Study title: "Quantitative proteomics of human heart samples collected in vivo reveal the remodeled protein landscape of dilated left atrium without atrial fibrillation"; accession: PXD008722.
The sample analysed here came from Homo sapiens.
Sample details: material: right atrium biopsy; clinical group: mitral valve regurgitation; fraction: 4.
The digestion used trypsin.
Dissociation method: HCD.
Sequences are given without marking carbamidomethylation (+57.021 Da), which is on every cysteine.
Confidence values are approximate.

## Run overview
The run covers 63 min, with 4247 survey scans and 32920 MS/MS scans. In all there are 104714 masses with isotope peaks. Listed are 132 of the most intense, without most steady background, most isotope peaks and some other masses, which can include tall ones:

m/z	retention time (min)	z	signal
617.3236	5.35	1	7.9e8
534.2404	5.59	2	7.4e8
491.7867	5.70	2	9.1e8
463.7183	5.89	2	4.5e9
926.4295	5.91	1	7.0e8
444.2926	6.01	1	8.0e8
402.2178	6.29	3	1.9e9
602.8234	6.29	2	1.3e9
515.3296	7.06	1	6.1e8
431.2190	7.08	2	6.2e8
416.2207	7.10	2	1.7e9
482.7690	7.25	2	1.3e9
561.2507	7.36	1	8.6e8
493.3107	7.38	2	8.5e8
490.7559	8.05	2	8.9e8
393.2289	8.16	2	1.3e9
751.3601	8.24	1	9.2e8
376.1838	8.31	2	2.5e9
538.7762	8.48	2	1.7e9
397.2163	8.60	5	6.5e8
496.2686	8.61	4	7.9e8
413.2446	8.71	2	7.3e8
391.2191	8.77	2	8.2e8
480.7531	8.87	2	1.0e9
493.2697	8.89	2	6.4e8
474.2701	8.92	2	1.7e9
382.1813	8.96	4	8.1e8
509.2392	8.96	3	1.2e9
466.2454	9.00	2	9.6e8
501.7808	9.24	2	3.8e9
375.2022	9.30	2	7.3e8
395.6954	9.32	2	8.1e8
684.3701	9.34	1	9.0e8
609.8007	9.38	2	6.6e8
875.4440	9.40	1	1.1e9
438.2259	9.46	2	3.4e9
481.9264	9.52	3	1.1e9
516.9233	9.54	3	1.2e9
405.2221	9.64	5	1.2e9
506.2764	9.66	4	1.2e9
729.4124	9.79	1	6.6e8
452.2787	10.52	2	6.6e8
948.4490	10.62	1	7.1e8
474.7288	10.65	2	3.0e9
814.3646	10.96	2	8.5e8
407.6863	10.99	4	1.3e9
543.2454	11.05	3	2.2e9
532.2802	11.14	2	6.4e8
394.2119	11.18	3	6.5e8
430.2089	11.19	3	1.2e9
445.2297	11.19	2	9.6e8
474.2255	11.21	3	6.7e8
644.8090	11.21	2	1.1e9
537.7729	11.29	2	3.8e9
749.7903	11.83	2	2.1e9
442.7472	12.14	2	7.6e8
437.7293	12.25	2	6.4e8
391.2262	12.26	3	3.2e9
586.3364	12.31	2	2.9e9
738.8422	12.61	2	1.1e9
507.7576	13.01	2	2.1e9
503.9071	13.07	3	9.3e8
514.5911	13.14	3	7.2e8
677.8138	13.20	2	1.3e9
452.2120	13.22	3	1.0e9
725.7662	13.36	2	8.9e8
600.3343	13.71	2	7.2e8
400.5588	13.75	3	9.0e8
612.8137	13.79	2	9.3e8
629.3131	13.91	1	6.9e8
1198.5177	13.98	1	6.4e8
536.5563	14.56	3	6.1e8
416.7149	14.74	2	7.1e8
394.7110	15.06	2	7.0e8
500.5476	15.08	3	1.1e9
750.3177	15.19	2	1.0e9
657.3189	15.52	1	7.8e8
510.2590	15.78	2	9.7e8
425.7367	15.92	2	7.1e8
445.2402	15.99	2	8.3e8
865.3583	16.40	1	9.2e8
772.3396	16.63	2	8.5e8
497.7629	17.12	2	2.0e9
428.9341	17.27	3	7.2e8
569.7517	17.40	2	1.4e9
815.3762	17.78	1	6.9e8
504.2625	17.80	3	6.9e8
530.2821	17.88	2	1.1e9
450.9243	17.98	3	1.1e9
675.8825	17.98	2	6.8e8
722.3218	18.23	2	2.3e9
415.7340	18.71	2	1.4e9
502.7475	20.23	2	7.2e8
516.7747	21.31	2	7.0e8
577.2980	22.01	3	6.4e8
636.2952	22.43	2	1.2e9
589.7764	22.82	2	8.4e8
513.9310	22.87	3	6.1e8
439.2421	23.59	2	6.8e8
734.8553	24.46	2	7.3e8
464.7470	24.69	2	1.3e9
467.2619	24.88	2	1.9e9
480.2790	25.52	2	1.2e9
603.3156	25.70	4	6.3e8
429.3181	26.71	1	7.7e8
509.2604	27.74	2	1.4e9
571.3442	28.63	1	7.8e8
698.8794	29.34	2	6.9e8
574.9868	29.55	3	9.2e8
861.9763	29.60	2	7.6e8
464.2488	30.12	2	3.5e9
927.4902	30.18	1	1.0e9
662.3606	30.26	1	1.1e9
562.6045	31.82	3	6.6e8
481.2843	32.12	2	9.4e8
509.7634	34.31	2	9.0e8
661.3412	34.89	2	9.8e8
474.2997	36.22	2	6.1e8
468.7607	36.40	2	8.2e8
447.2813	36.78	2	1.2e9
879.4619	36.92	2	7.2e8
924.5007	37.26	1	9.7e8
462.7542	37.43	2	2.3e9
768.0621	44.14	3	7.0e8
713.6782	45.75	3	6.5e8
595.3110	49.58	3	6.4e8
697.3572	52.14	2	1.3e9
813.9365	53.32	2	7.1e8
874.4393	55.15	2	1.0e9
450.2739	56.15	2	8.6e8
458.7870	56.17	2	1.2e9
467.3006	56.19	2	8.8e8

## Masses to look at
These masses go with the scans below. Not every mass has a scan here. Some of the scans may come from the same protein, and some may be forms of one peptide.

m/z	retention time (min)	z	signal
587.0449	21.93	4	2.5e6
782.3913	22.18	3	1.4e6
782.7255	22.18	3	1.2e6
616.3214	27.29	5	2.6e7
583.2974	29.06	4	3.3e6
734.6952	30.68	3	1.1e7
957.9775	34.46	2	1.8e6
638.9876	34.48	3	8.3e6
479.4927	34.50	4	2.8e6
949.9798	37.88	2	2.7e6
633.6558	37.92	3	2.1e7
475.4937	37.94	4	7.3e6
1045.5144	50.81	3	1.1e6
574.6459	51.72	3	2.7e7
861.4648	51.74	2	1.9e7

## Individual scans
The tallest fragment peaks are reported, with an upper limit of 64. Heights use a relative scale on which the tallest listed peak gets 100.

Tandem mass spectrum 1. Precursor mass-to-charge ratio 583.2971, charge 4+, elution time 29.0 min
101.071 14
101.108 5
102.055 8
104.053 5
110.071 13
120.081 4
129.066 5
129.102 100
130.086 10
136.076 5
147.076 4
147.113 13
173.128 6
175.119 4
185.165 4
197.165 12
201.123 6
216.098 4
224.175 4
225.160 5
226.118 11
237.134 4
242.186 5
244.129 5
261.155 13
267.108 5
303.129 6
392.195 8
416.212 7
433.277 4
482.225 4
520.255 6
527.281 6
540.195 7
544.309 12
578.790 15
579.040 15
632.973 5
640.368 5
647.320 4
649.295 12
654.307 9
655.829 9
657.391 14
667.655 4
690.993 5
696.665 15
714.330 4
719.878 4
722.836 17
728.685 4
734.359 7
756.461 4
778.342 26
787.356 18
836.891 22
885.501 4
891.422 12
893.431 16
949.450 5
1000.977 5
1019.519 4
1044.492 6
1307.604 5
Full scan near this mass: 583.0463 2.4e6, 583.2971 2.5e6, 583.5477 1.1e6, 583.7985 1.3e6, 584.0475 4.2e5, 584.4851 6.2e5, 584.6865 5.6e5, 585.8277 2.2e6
Sequence: KLSSQLVEHCQKLEEQMNK isolated at M+1
Posterior probability: 0.99
Ions assigned: 147.113 (y1), 261.155 (y2), 392.195 (y3), 520.255 (y4), 649.295 (y5), 778.342 (y6), 891.422 (y7), 1019.519 (y8), 1307.604 (y10), 654.307 (y10(2+)), 722.836 (y11(2+)), 482.225 (y11(3+)), 787.356 (y12(2+)), 836.891 (y13(2+)), 893.431 (y14(2+)), 1000.977 (y16(2+)), 667.655 (y16(3+)), 1044.492 (y17(2+)), 696.665 (y17(3+)), 734.359 (y18(3+)), 242.186 (b2), 544.309 (b5), 657.391 (b6), 756.461 (b7), 885.501 (b8), 655.829 (b11(2+)), 719.878 (b12(2+)), 129.102 (y1-H2O), 130.086 (y1-NH3), 244.129 (y2-NH3), 224.175 (b2-H2O), 225.160 (b2-NH3), 527.281 (b5-NH3), 640.368 (b6-NH3), 647.320 (b11-NH3(2+)), 101.108 (a1), 578.790 (parent-NH3(4+)), 173.128 (internal LS-CO), 201.123 (internal LS), 216.098 (internal SQ), 267.108 (internal EH), 303.129 (internal SSQ), 416.212 (internal LSSQ), 101.071 (imm(Q)), 102.055 (imm(E)), 104.053 (imm(M)), 110.071 (imm(H)), 579.040 (parent-NH3(4+) isotope)

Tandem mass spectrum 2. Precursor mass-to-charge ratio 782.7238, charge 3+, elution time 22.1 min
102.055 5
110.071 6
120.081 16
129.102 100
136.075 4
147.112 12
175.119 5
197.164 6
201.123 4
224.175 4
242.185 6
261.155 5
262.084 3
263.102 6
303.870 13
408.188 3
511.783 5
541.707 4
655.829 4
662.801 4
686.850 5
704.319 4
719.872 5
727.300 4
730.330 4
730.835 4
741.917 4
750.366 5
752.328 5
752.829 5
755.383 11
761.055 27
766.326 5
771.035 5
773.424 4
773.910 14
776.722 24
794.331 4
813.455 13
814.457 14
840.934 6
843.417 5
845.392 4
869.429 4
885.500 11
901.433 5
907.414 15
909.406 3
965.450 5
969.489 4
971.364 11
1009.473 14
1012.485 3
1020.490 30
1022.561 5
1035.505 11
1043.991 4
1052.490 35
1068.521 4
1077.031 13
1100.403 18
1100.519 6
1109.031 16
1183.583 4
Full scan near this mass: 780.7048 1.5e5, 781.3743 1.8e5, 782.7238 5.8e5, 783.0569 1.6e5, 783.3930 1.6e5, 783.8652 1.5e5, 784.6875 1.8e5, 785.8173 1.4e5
Sequence: KLSSQLVEHCQKLEEQM(+15.99)NK isolated at M+1
Posterior probability: 0.99
Ions assigned: 147.112 (y1), 261.155 (y2), 408.188 (y3), 794.331 (y6), 907.414 (y7), 1035.505 (y8), 730.835 (y11(2+)), 901.433 (y14(2+)), 965.450 (y15(2+)), 1052.490 (y17(2+)), 1109.031 (y18(2+)), 242.185 (b2), 885.500 (b8), 1022.561 (b9), 511.783 (b9(2+)), 655.829 (b11(2+)), 719.872 (b12(2+)), 840.934 (b14(2+)), 969.489 (b16(2+)), 129.102 (y1-H2O), 730.330 (y6-CH4SO), 843.417 (y7-CH4SO), 869.429 (y14-CH4SO(2+)), 1020.490 (y17-CH4SO(2+)), 1077.031 (y18-CH4SO(2+)), 1100.519 (y18-NH3(2+)), 224.175 (b2-H2O), 761.055 (parent-CH4SO(3+)), 776.722 (parent-NH3(3+)), 102.055 (imm(E)), 110.071 (imm(H))

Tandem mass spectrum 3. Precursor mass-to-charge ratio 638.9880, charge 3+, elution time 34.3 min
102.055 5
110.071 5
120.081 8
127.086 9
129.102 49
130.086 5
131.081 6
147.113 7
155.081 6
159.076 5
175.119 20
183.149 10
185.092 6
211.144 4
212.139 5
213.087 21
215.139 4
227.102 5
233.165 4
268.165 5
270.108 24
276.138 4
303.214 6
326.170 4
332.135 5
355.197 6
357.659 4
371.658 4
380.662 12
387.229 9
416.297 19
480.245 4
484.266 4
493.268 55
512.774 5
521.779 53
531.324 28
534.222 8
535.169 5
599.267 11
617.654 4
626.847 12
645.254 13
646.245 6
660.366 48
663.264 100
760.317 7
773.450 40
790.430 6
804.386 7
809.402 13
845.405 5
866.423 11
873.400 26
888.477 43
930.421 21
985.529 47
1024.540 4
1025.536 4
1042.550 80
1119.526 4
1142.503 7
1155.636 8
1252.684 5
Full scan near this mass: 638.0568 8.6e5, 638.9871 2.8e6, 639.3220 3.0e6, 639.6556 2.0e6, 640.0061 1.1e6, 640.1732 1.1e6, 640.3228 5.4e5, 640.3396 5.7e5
Sequence: KM(+15.99)EEEPLGPDLEDLKR
Posterior probability: 0.99
Ions assigned: 175.119 (y1), 303.214 (y2), 416.297 (y3), 531.324 (y4), 660.366 (y5), 773.450 (y6), 387.229 (y6(2+)), 888.477 (y7), 985.529 (y8), 493.268 (y8(2+)), 1042.550 (y9), 521.779 (y9(2+)), 1155.636 (y10), 1252.684 (y11), 626.847 (y11(2+)), 276.138 (b2), 534.222 (b4), 663.264 (b5), 332.135 (b5(2+)), 760.317 (b6), 380.662 (b6(2+)), 873.400 (b7), 930.421 (b8), 1142.503 (b10), 484.266 (y8-H2O(2+)), 1024.540 (y9-H2O), 512.774 (y9-H2O(2+)), 212.139 (b2-CH4SO), 599.267 (b5-CH4SO), 645.254 (b5-H2O), 371.658 (b6-H2O(2+)), 809.402 (b7-CH4SO), 866.423 (b8-CH4SO), 845.405 (a7), 617.654 (parent-CH4SO(3+)), 127.086 (internal GP-CO), 155.081 (internal GP), 183.149 (internal PL-CO), 185.092 (internal PD-CO), 211.144 (internal PL), 213.087 (internal PD), 227.102 (internal EP), 268.165 (internal PLG), 270.108 (internal GPD), 326.170 (internal PDL), 480.245 (internal PLGPD), 535.169 (internal M(+15.99)EEE), 102.055 (imm(E)), 1025.536 (y9-H2O isotope)

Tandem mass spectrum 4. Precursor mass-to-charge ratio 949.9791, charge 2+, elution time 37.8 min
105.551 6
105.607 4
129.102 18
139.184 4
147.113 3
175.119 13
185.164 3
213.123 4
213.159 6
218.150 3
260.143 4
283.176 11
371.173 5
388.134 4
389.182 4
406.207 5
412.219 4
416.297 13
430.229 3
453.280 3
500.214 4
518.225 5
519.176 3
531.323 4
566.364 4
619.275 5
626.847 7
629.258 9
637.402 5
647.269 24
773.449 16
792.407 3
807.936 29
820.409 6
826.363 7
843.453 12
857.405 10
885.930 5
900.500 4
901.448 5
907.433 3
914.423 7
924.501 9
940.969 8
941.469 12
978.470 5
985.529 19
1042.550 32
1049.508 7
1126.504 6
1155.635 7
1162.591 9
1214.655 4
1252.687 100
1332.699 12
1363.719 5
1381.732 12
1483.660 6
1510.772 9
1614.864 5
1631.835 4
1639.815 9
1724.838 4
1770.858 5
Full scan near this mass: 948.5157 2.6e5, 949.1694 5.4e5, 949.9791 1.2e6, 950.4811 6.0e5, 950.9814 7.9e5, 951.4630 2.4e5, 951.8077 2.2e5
Relative to scan 3, this peptide measures about 16.00 Da lighter. Recurring here: that scan's y3, y4, y6, y8, y9, y10, y11 and y11(2+). Shifted by that mass: that scan's b2 to 260.143, b4 to 518.225, b5 to 647.269, b7 to 857.405, b8 to 914.423.
Sequence: KMEEEPLGPDLEDLKR
Posterior probability: 0.99
Ions assigned: 175.119 (y1), 416.297 (y3), 531.323 (y4), 773.449 (y6), 985.529 (y8), 1042.550 (y9), 1155.635 (y10), 1252.687 (y11), 626.847 (y11(2+)), 1381.732 (y12), 1510.772 (y13), 1639.815 (y14), 820.409 (y14(2+)), 1770.858 (y15), 885.930 (y15(2+)), 260.143 (b2), 389.182 (b3), 518.225 (b4), 647.269 (b5), 857.405 (b7), 914.423 (b8), 1126.504 (b10), 1483.660 (b13), 1724.838 (b15), 1363.719 (y12-H2O), 371.173 (b3-H2O), 500.214 (b4-H2O), 629.258 (b5-H2O), 619.275 (a5), 940.969 (parent-H2O(2+)), 941.469 (parent-NH3(2+)), 388.134 (internal EEE), 519.176 (internal MEEE)

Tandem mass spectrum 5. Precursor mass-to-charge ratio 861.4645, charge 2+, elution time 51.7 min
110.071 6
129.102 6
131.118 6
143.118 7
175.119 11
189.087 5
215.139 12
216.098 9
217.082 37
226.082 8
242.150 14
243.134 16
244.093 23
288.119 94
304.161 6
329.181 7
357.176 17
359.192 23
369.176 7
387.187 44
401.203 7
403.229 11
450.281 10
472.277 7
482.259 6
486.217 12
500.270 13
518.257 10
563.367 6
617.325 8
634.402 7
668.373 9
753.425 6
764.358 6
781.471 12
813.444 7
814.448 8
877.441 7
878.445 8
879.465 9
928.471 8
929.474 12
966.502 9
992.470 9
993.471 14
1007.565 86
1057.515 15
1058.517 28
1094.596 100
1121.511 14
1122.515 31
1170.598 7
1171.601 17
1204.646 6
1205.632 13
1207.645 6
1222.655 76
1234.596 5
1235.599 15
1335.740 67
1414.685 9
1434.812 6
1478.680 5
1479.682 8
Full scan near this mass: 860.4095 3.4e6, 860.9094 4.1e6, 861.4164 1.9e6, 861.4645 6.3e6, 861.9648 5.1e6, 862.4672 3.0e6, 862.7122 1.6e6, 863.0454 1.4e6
Sequence: SEAVLQSPEFAIFRK
Posterior probability: 0.99
Ions assigned: 450.281 (y3), 563.367 (y4), 634.402 (y5), 781.471 (y6), 1007.565 (y8), 1094.596 (y9), 1222.655 (y10), 1335.740 (y11), 668.373 (y11(2+)), 1434.812 (y12), 753.425 (y13(2+)), 217.082 (b2), 288.119 (b3), 387.187 (b4), 500.270 (b5), 129.102 (y1-H2O), 1204.646 (y10-H2O), 1205.632 (y10-NH3), 369.176 (b4-H2O), 482.259 (b5-H2O), 189.087 (a2), 359.192 (a4), 472.277 (a5), 216.098 (internal QS), 329.181 (internal LQS)
Likely co-fragmented peptide: LQNEIEDLM(+15.99)VDVER, charge 2, m/z 859.92; its peaks: 175.119 (y1), 242.150 (b2), 304.161 (y2), 403.229 (y3), 518.257 (y4), 617.325 (y5), 764.358 (y6), 877.441 (y7), 992.470 (y8), 1121.511 (y9), 1234.596 (y10)

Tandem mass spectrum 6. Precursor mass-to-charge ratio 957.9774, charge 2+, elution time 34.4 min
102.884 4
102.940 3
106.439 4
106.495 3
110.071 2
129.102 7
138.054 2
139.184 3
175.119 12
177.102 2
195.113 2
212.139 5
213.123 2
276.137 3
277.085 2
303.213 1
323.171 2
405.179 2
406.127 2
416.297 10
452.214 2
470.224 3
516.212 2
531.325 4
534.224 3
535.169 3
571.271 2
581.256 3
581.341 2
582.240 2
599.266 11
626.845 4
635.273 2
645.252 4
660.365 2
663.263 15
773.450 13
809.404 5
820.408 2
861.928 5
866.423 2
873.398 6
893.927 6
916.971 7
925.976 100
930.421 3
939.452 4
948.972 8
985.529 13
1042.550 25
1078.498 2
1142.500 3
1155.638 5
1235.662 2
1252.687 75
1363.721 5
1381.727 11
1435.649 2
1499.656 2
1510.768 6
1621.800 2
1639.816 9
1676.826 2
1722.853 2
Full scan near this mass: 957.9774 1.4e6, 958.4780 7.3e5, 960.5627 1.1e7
The same neutral mass as scan 3, at another charge and at about the same time. Shared peaks include scan 3's y4, y5, y6, y8, y9, y10, y11 and y11(2+).
Sequence: KM(+15.99)EEEPLGPDLEDLKR
Posterior probability: 0.99
Ions assigned: 175.119 (y1), 303.213 (y2), 416.297 (y3), 531.325 (y4), 660.365 (y5), 773.450 (y6), 985.529 (y8), 1042.550 (y9), 1155.638 (y10), 1252.687 (y11), 626.845 (y11(2+)), 1381.727 (y12), 1510.768 (y13), 1639.816 (y14), 820.408 (y14(2+)), 893.927 (y15(2+)), 276.137 (b2), 405.179 (b3), 534.224 (b4), 663.263 (b5), 873.398 (b7), 930.421 (b8), 1142.500 (b10), 1499.656 (b13), 1235.662 (y11-NH3), 1363.721 (y12-H2O), 1621.800 (y14-H2O), 1722.853 (y15-CH4SO), 861.928 (y15-CH4SO(2+)), 212.139 (b2-CH4SO), 470.224 (b4-CH4SO), 516.212 (b4-H2O), 599.266 (b5-CH4SO), 645.252 (b5-H2O), 809.404 (b7-CH4SO), 866.423 (b8-CH4SO), 1078.498 (b10-CH4SO), 1435.649 (b13-CH4SO), 1676.826 (b15-CH4SO), 635.273 (a5), 925.976 (parent-CH4SO(2+)), 948.972 (parent-H2O(2+)), 277.085 (internal M(+15.99)E), 406.127 (internal M(+15.99)EE), 535.169 (internal M(+15.99)EEE)

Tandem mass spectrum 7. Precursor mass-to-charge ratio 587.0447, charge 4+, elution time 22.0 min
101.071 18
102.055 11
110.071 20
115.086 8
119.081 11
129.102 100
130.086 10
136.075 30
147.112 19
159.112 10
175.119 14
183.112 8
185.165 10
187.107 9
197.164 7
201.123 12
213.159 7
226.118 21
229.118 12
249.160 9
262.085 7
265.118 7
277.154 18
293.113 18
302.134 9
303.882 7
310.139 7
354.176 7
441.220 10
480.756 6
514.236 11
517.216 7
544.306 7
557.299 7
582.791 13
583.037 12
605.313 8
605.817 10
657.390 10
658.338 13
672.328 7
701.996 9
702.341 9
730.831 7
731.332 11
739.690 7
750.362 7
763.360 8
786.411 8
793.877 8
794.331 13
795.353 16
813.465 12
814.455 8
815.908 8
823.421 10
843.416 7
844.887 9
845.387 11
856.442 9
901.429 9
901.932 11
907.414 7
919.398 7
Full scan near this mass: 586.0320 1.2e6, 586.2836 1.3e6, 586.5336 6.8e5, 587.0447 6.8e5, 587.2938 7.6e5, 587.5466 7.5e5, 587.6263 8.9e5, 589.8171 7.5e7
Sequence: KLSSQLVEHCQKLEEQM(+15.99)NK
Posterior probability: 0.99
Ions assigned: 147.112 (y1), 794.331 (y6), 907.414 (y7), 730.831 (y11(2+)), 795.353 (y12(2+)), 844.887 (y13(2+)), 901.429 (y14(2+)), 701.996 (y17(3+)), 739.690 (y18(3+)), 544.306 (b5), 657.390 (b6), 129.102 (y1-H2O), 130.086 (y1-NH3), 843.416 (y7-CH4SO), 582.791 (parent-NH3(4+)), 101.071 (imm(Q)), 102.055 (imm(E)), 110.071 (imm(H)), 583.037 (parent-NH3(4+) isotope), 731.332 (y11(2+) isotope), 845.387 (y13(2+) isotope), 901.932 (y14(2+) isotope)

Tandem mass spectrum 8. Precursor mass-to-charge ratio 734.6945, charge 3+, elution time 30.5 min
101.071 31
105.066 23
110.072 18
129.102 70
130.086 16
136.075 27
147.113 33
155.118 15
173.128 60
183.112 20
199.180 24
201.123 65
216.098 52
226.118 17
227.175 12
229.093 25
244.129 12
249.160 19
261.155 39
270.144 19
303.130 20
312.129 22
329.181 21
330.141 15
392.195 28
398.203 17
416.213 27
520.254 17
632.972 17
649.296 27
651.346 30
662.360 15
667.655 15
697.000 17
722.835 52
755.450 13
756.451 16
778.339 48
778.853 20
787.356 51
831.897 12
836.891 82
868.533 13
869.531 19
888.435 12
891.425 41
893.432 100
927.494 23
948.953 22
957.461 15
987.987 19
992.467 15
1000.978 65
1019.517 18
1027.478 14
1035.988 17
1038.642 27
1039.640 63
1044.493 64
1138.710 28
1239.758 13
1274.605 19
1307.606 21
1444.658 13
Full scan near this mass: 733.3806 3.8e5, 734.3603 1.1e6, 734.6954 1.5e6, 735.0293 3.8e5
Sequence: LSSQLVEHCQKLEEQMNK isolated at M+1
Posterior probability: 0.99
Ions assigned: 147.113 (y1), 261.155 (y2), 392.195 (y3), 520.254 (y4), 649.296 (y5), 778.339 (y6), 891.425 (y7), 1019.517 (y8), 1307.606 (y10), 1444.658 (y11), 722.835 (y11(2+)), 787.356 (y12(2+)), 836.891 (y13(2+)), 893.432 (y14(2+)), 957.461 (y15(2+)), 1000.978 (y16(2+)), 667.655 (y16(3+)), 1044.493 (y17(2+)), 201.123 (b2), 416.213 (b4), 129.102 (y1-H2O), 130.086 (y1-NH3), 244.129 (y2-NH3), 948.953 (y15-NH3(2+)), 992.467 (y16-NH3(2+)), 1035.988 (y17-NH3(2+)), 183.112 (b2-H2O), 270.144 (b3-H2O), 398.203 (b4-H2O), 173.128 (a2), 216.098 (internal SQ), 303.130 (internal SSQ), 329.181 (internal SQL), 101.071 (imm(Q)), 110.072 (imm(H))

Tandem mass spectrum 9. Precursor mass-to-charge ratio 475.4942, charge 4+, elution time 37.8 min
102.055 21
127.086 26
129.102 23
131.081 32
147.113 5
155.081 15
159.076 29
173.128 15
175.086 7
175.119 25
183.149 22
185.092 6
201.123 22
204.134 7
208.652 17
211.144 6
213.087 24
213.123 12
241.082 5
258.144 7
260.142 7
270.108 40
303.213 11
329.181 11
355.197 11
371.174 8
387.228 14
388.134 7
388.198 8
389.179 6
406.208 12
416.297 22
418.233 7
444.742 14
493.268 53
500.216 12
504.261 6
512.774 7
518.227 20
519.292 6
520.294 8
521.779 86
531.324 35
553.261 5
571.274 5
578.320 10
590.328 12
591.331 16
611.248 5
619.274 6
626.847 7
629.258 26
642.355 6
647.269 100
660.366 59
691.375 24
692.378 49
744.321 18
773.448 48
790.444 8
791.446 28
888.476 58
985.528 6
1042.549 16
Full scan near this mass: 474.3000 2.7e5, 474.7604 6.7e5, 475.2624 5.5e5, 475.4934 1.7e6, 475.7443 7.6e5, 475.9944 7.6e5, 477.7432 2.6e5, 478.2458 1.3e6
The same neutral mass as scan 4, at another charge and at about the same time. Shared peaks include that scan's b5, y1, y3, y4, y6, y8, y9 and y11(2+).
Sequence: KMEEEPLGPDLEDLKR
Posterior probability: 0.99
Ions assigned: 175.119 (y1), 303.213 (y2), 416.297 (y3), 208.652 (y3(2+)), 531.324 (y4), 660.366 (y5), 773.448 (y6), 387.228 (y6(2+)), 888.476 (y7), 444.742 (y7(2+)), 985.528 (y8), 493.268 (y8(2+)), 329.181 (y8(3+)), 1042.549 (y9), 521.779 (y9(2+)), 578.320 (y10(2+)), 626.847 (y11(2+)), 418.233 (y11(3+)), 504.261 (y13(3+)), 260.142 (b2), 518.227 (b4), 647.269 (b5), 744.321 (b6), 642.355 (y5-H2O), 512.774 (y9-H2O(2+)), 371.174 (b3-H2O), 500.216 (b4-H2O), 629.258 (b5-H2O), 619.274 (a5), 127.086 (internal GP-CO), 155.081 (internal GP), 183.149 (internal PL-CO), 185.092 (internal PD-CO), 211.144 (internal PL), 213.087 (internal PD), 270.108 (internal GPD), 388.134 (internal EEE), 102.055 (imm(E))

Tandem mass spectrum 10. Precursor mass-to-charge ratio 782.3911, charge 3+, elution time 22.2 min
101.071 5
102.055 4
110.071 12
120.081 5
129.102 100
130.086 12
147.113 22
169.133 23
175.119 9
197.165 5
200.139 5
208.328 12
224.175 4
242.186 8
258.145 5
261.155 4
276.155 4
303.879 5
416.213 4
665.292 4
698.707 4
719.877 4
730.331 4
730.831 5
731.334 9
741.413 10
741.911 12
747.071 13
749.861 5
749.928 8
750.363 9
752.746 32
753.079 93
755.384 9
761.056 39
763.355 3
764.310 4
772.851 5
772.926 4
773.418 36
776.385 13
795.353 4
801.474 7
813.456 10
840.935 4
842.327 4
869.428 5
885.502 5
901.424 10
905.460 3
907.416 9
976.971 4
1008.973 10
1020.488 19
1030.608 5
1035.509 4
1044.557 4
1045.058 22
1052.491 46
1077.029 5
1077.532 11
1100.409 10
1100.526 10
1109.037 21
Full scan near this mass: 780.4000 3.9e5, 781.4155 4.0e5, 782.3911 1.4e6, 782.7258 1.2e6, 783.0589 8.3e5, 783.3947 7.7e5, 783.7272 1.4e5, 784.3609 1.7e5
The same neutral mass as scan 7, at another charge and at about the same time. The peaks in common include scan 7's y1, y7, y11(2+), y12(2+) and y14(2+).
Sequence: KLSSQLVEHCQKLEEQM(+15.99)NK
Posterior probability: 0.99
Ions assigned: 147.113 (y1), 261.155 (y2), 665.292 (y5), 907.416 (y7), 1035.509 (y8), 730.831 (y11(2+)), 795.353 (y12(2+)), 901.424 (y14(2+)), 1008.973 (y16(2+)), 1052.491 (y17(2+)), 1109.037 (y18(2+)), 242.186 (b2), 885.502 (b8), 719.877 (b12(2+)), 840.935 (b14(2+)), 905.460 (b15(2+)), 129.102 (y1-H2O), 130.086 (y1-NH3), 730.331 (y6-CH4SO), 763.355 (y12-CH4SO(2+)), 869.428 (y14-CH4SO(2+)), 976.971 (y16-CH4SO(2+)), 1020.488 (y17-CH4SO(2+)), 1077.029 (y18-CH4SO(2+)), 1100.526 (y18-NH3(2+)), 224.175 (b2-H2O), 761.056 (parent-CH4SO(3+)), 776.385 (parent-H2O(3+)), 416.213 (internal LSSQ), 101.071 (imm(Q)), 102.055 (imm(E)), 110.071 (imm(H)), 731.334 (y11(2+) isotope), 1077.532 (y18-CH4SO(2+) isotope)

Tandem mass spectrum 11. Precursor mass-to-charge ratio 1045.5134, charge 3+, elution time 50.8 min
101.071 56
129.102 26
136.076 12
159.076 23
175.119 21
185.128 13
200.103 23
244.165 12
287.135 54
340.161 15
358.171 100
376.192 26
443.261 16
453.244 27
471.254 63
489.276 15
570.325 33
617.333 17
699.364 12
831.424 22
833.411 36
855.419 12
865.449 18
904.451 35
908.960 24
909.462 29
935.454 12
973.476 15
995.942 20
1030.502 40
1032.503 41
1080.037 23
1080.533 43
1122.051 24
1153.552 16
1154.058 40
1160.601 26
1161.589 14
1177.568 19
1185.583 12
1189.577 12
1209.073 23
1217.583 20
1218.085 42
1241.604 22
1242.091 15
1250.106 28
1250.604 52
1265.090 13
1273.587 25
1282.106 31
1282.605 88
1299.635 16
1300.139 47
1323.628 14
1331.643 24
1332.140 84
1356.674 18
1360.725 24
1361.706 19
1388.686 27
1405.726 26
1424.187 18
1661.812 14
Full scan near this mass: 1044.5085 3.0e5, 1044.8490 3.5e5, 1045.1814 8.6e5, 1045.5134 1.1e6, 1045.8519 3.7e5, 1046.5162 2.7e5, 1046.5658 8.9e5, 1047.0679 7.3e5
Sequence: SAQALVEQM(+15.99)VNEGVNADSIKQASEQLNSR isolated at M+2
Posterior probability: 0.95
Ions assigned: 175.119 (y1), 376.192 (y3), 489.276 (y4), 617.333 (y5), 833.411 (y7), 904.451 (y8), 1032.503 (y9), 1160.601 (y10), 1360.725 (y12), 908.960 (y17(2+)), 973.476 (y18(2+)), 1030.502 (y19(2+)), 1080.037 (y20(2+)), 1153.552 (y21(2+)), 1217.583 (y22(2+)), 1282.106 (y23(2+)), 1331.643 (y24(2+)), 159.076 (b2), 287.135 (b3), 358.171 (b4), 471.254 (b5), 570.325 (b6), 699.364 (b7), 1185.583 (y22-CH4SO(2+)), 1209.073 (y22-NH3(2+)), 1250.106 (y23-CH4SO(2+)), 1273.587 (y23-NH3(2+)), 1299.635 (y24-CH4SO(2+)), 340.161 (b4-H2O), 453.244 (b5-H2O), 443.261 (a5), 185.128 (internal AL), 200.103 (internal AQ), 101.071 (imm(Q)), 909.462 (y17(2+) isotope), 1080.533 (y20(2+) isotope), 1154.058 (y21(2+) isotope), 1218.085 (y22(2+) isotope), 1250.604 (y23-CH4SO(2+) isotope), 1282.605 (y23(2+) isotope), 1300.139 (y24-CH4SO(2+) isotope), 1332.140 (y24(2+) isotope)

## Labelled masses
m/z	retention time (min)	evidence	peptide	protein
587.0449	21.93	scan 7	KLSSQLVEHCQKLEEQM(+15.99)NK	DMD
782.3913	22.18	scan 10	KLSSQLVEHCQKLEEQM(+15.99)NK	DMD
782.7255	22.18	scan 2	KLSSQLVEHCQKLEEQM(+15.99)NK isolated at M+1	DMD
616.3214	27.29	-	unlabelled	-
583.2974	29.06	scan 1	KLSSQLVEHCQKLEEQMNK isolated at M+1	DMD
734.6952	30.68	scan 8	LSSQLVEHCQKLEEQMNK isolated at M+1	DMD
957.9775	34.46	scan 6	KM(+15.99)EEEPLGPDLEDLKR	DMD
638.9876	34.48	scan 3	KM(+15.99)EEEPLGPDLEDLKR	DMD
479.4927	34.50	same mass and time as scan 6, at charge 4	KM(+15.99)EEEPLGPDLEDLKR	DMD
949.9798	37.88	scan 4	KMEEEPLGPDLEDLKR	DMD
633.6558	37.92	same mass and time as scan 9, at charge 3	KMEEEPLGPDLEDLKR	DMD
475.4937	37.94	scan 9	KMEEEPLGPDLEDLKR	DMD
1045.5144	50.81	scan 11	SAQALVEQM(+15.99)VNEGVNADSIKQASEQLNSR isolated at M+2	DMD
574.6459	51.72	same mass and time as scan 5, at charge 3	SEAVLQSPEFAIFRK	DMD
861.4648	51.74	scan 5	SEAVLQSPEFAIFRK	DMD

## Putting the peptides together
- Scans 1, 2, 3, 4, 5, 6, 7, 8, 9, 10 and 11: 5 peptides of Dystrophin (DMD, P11532). These scans cover residues 473-488, 738-752, 783-811 and 1031-1049 of its 3685 residues.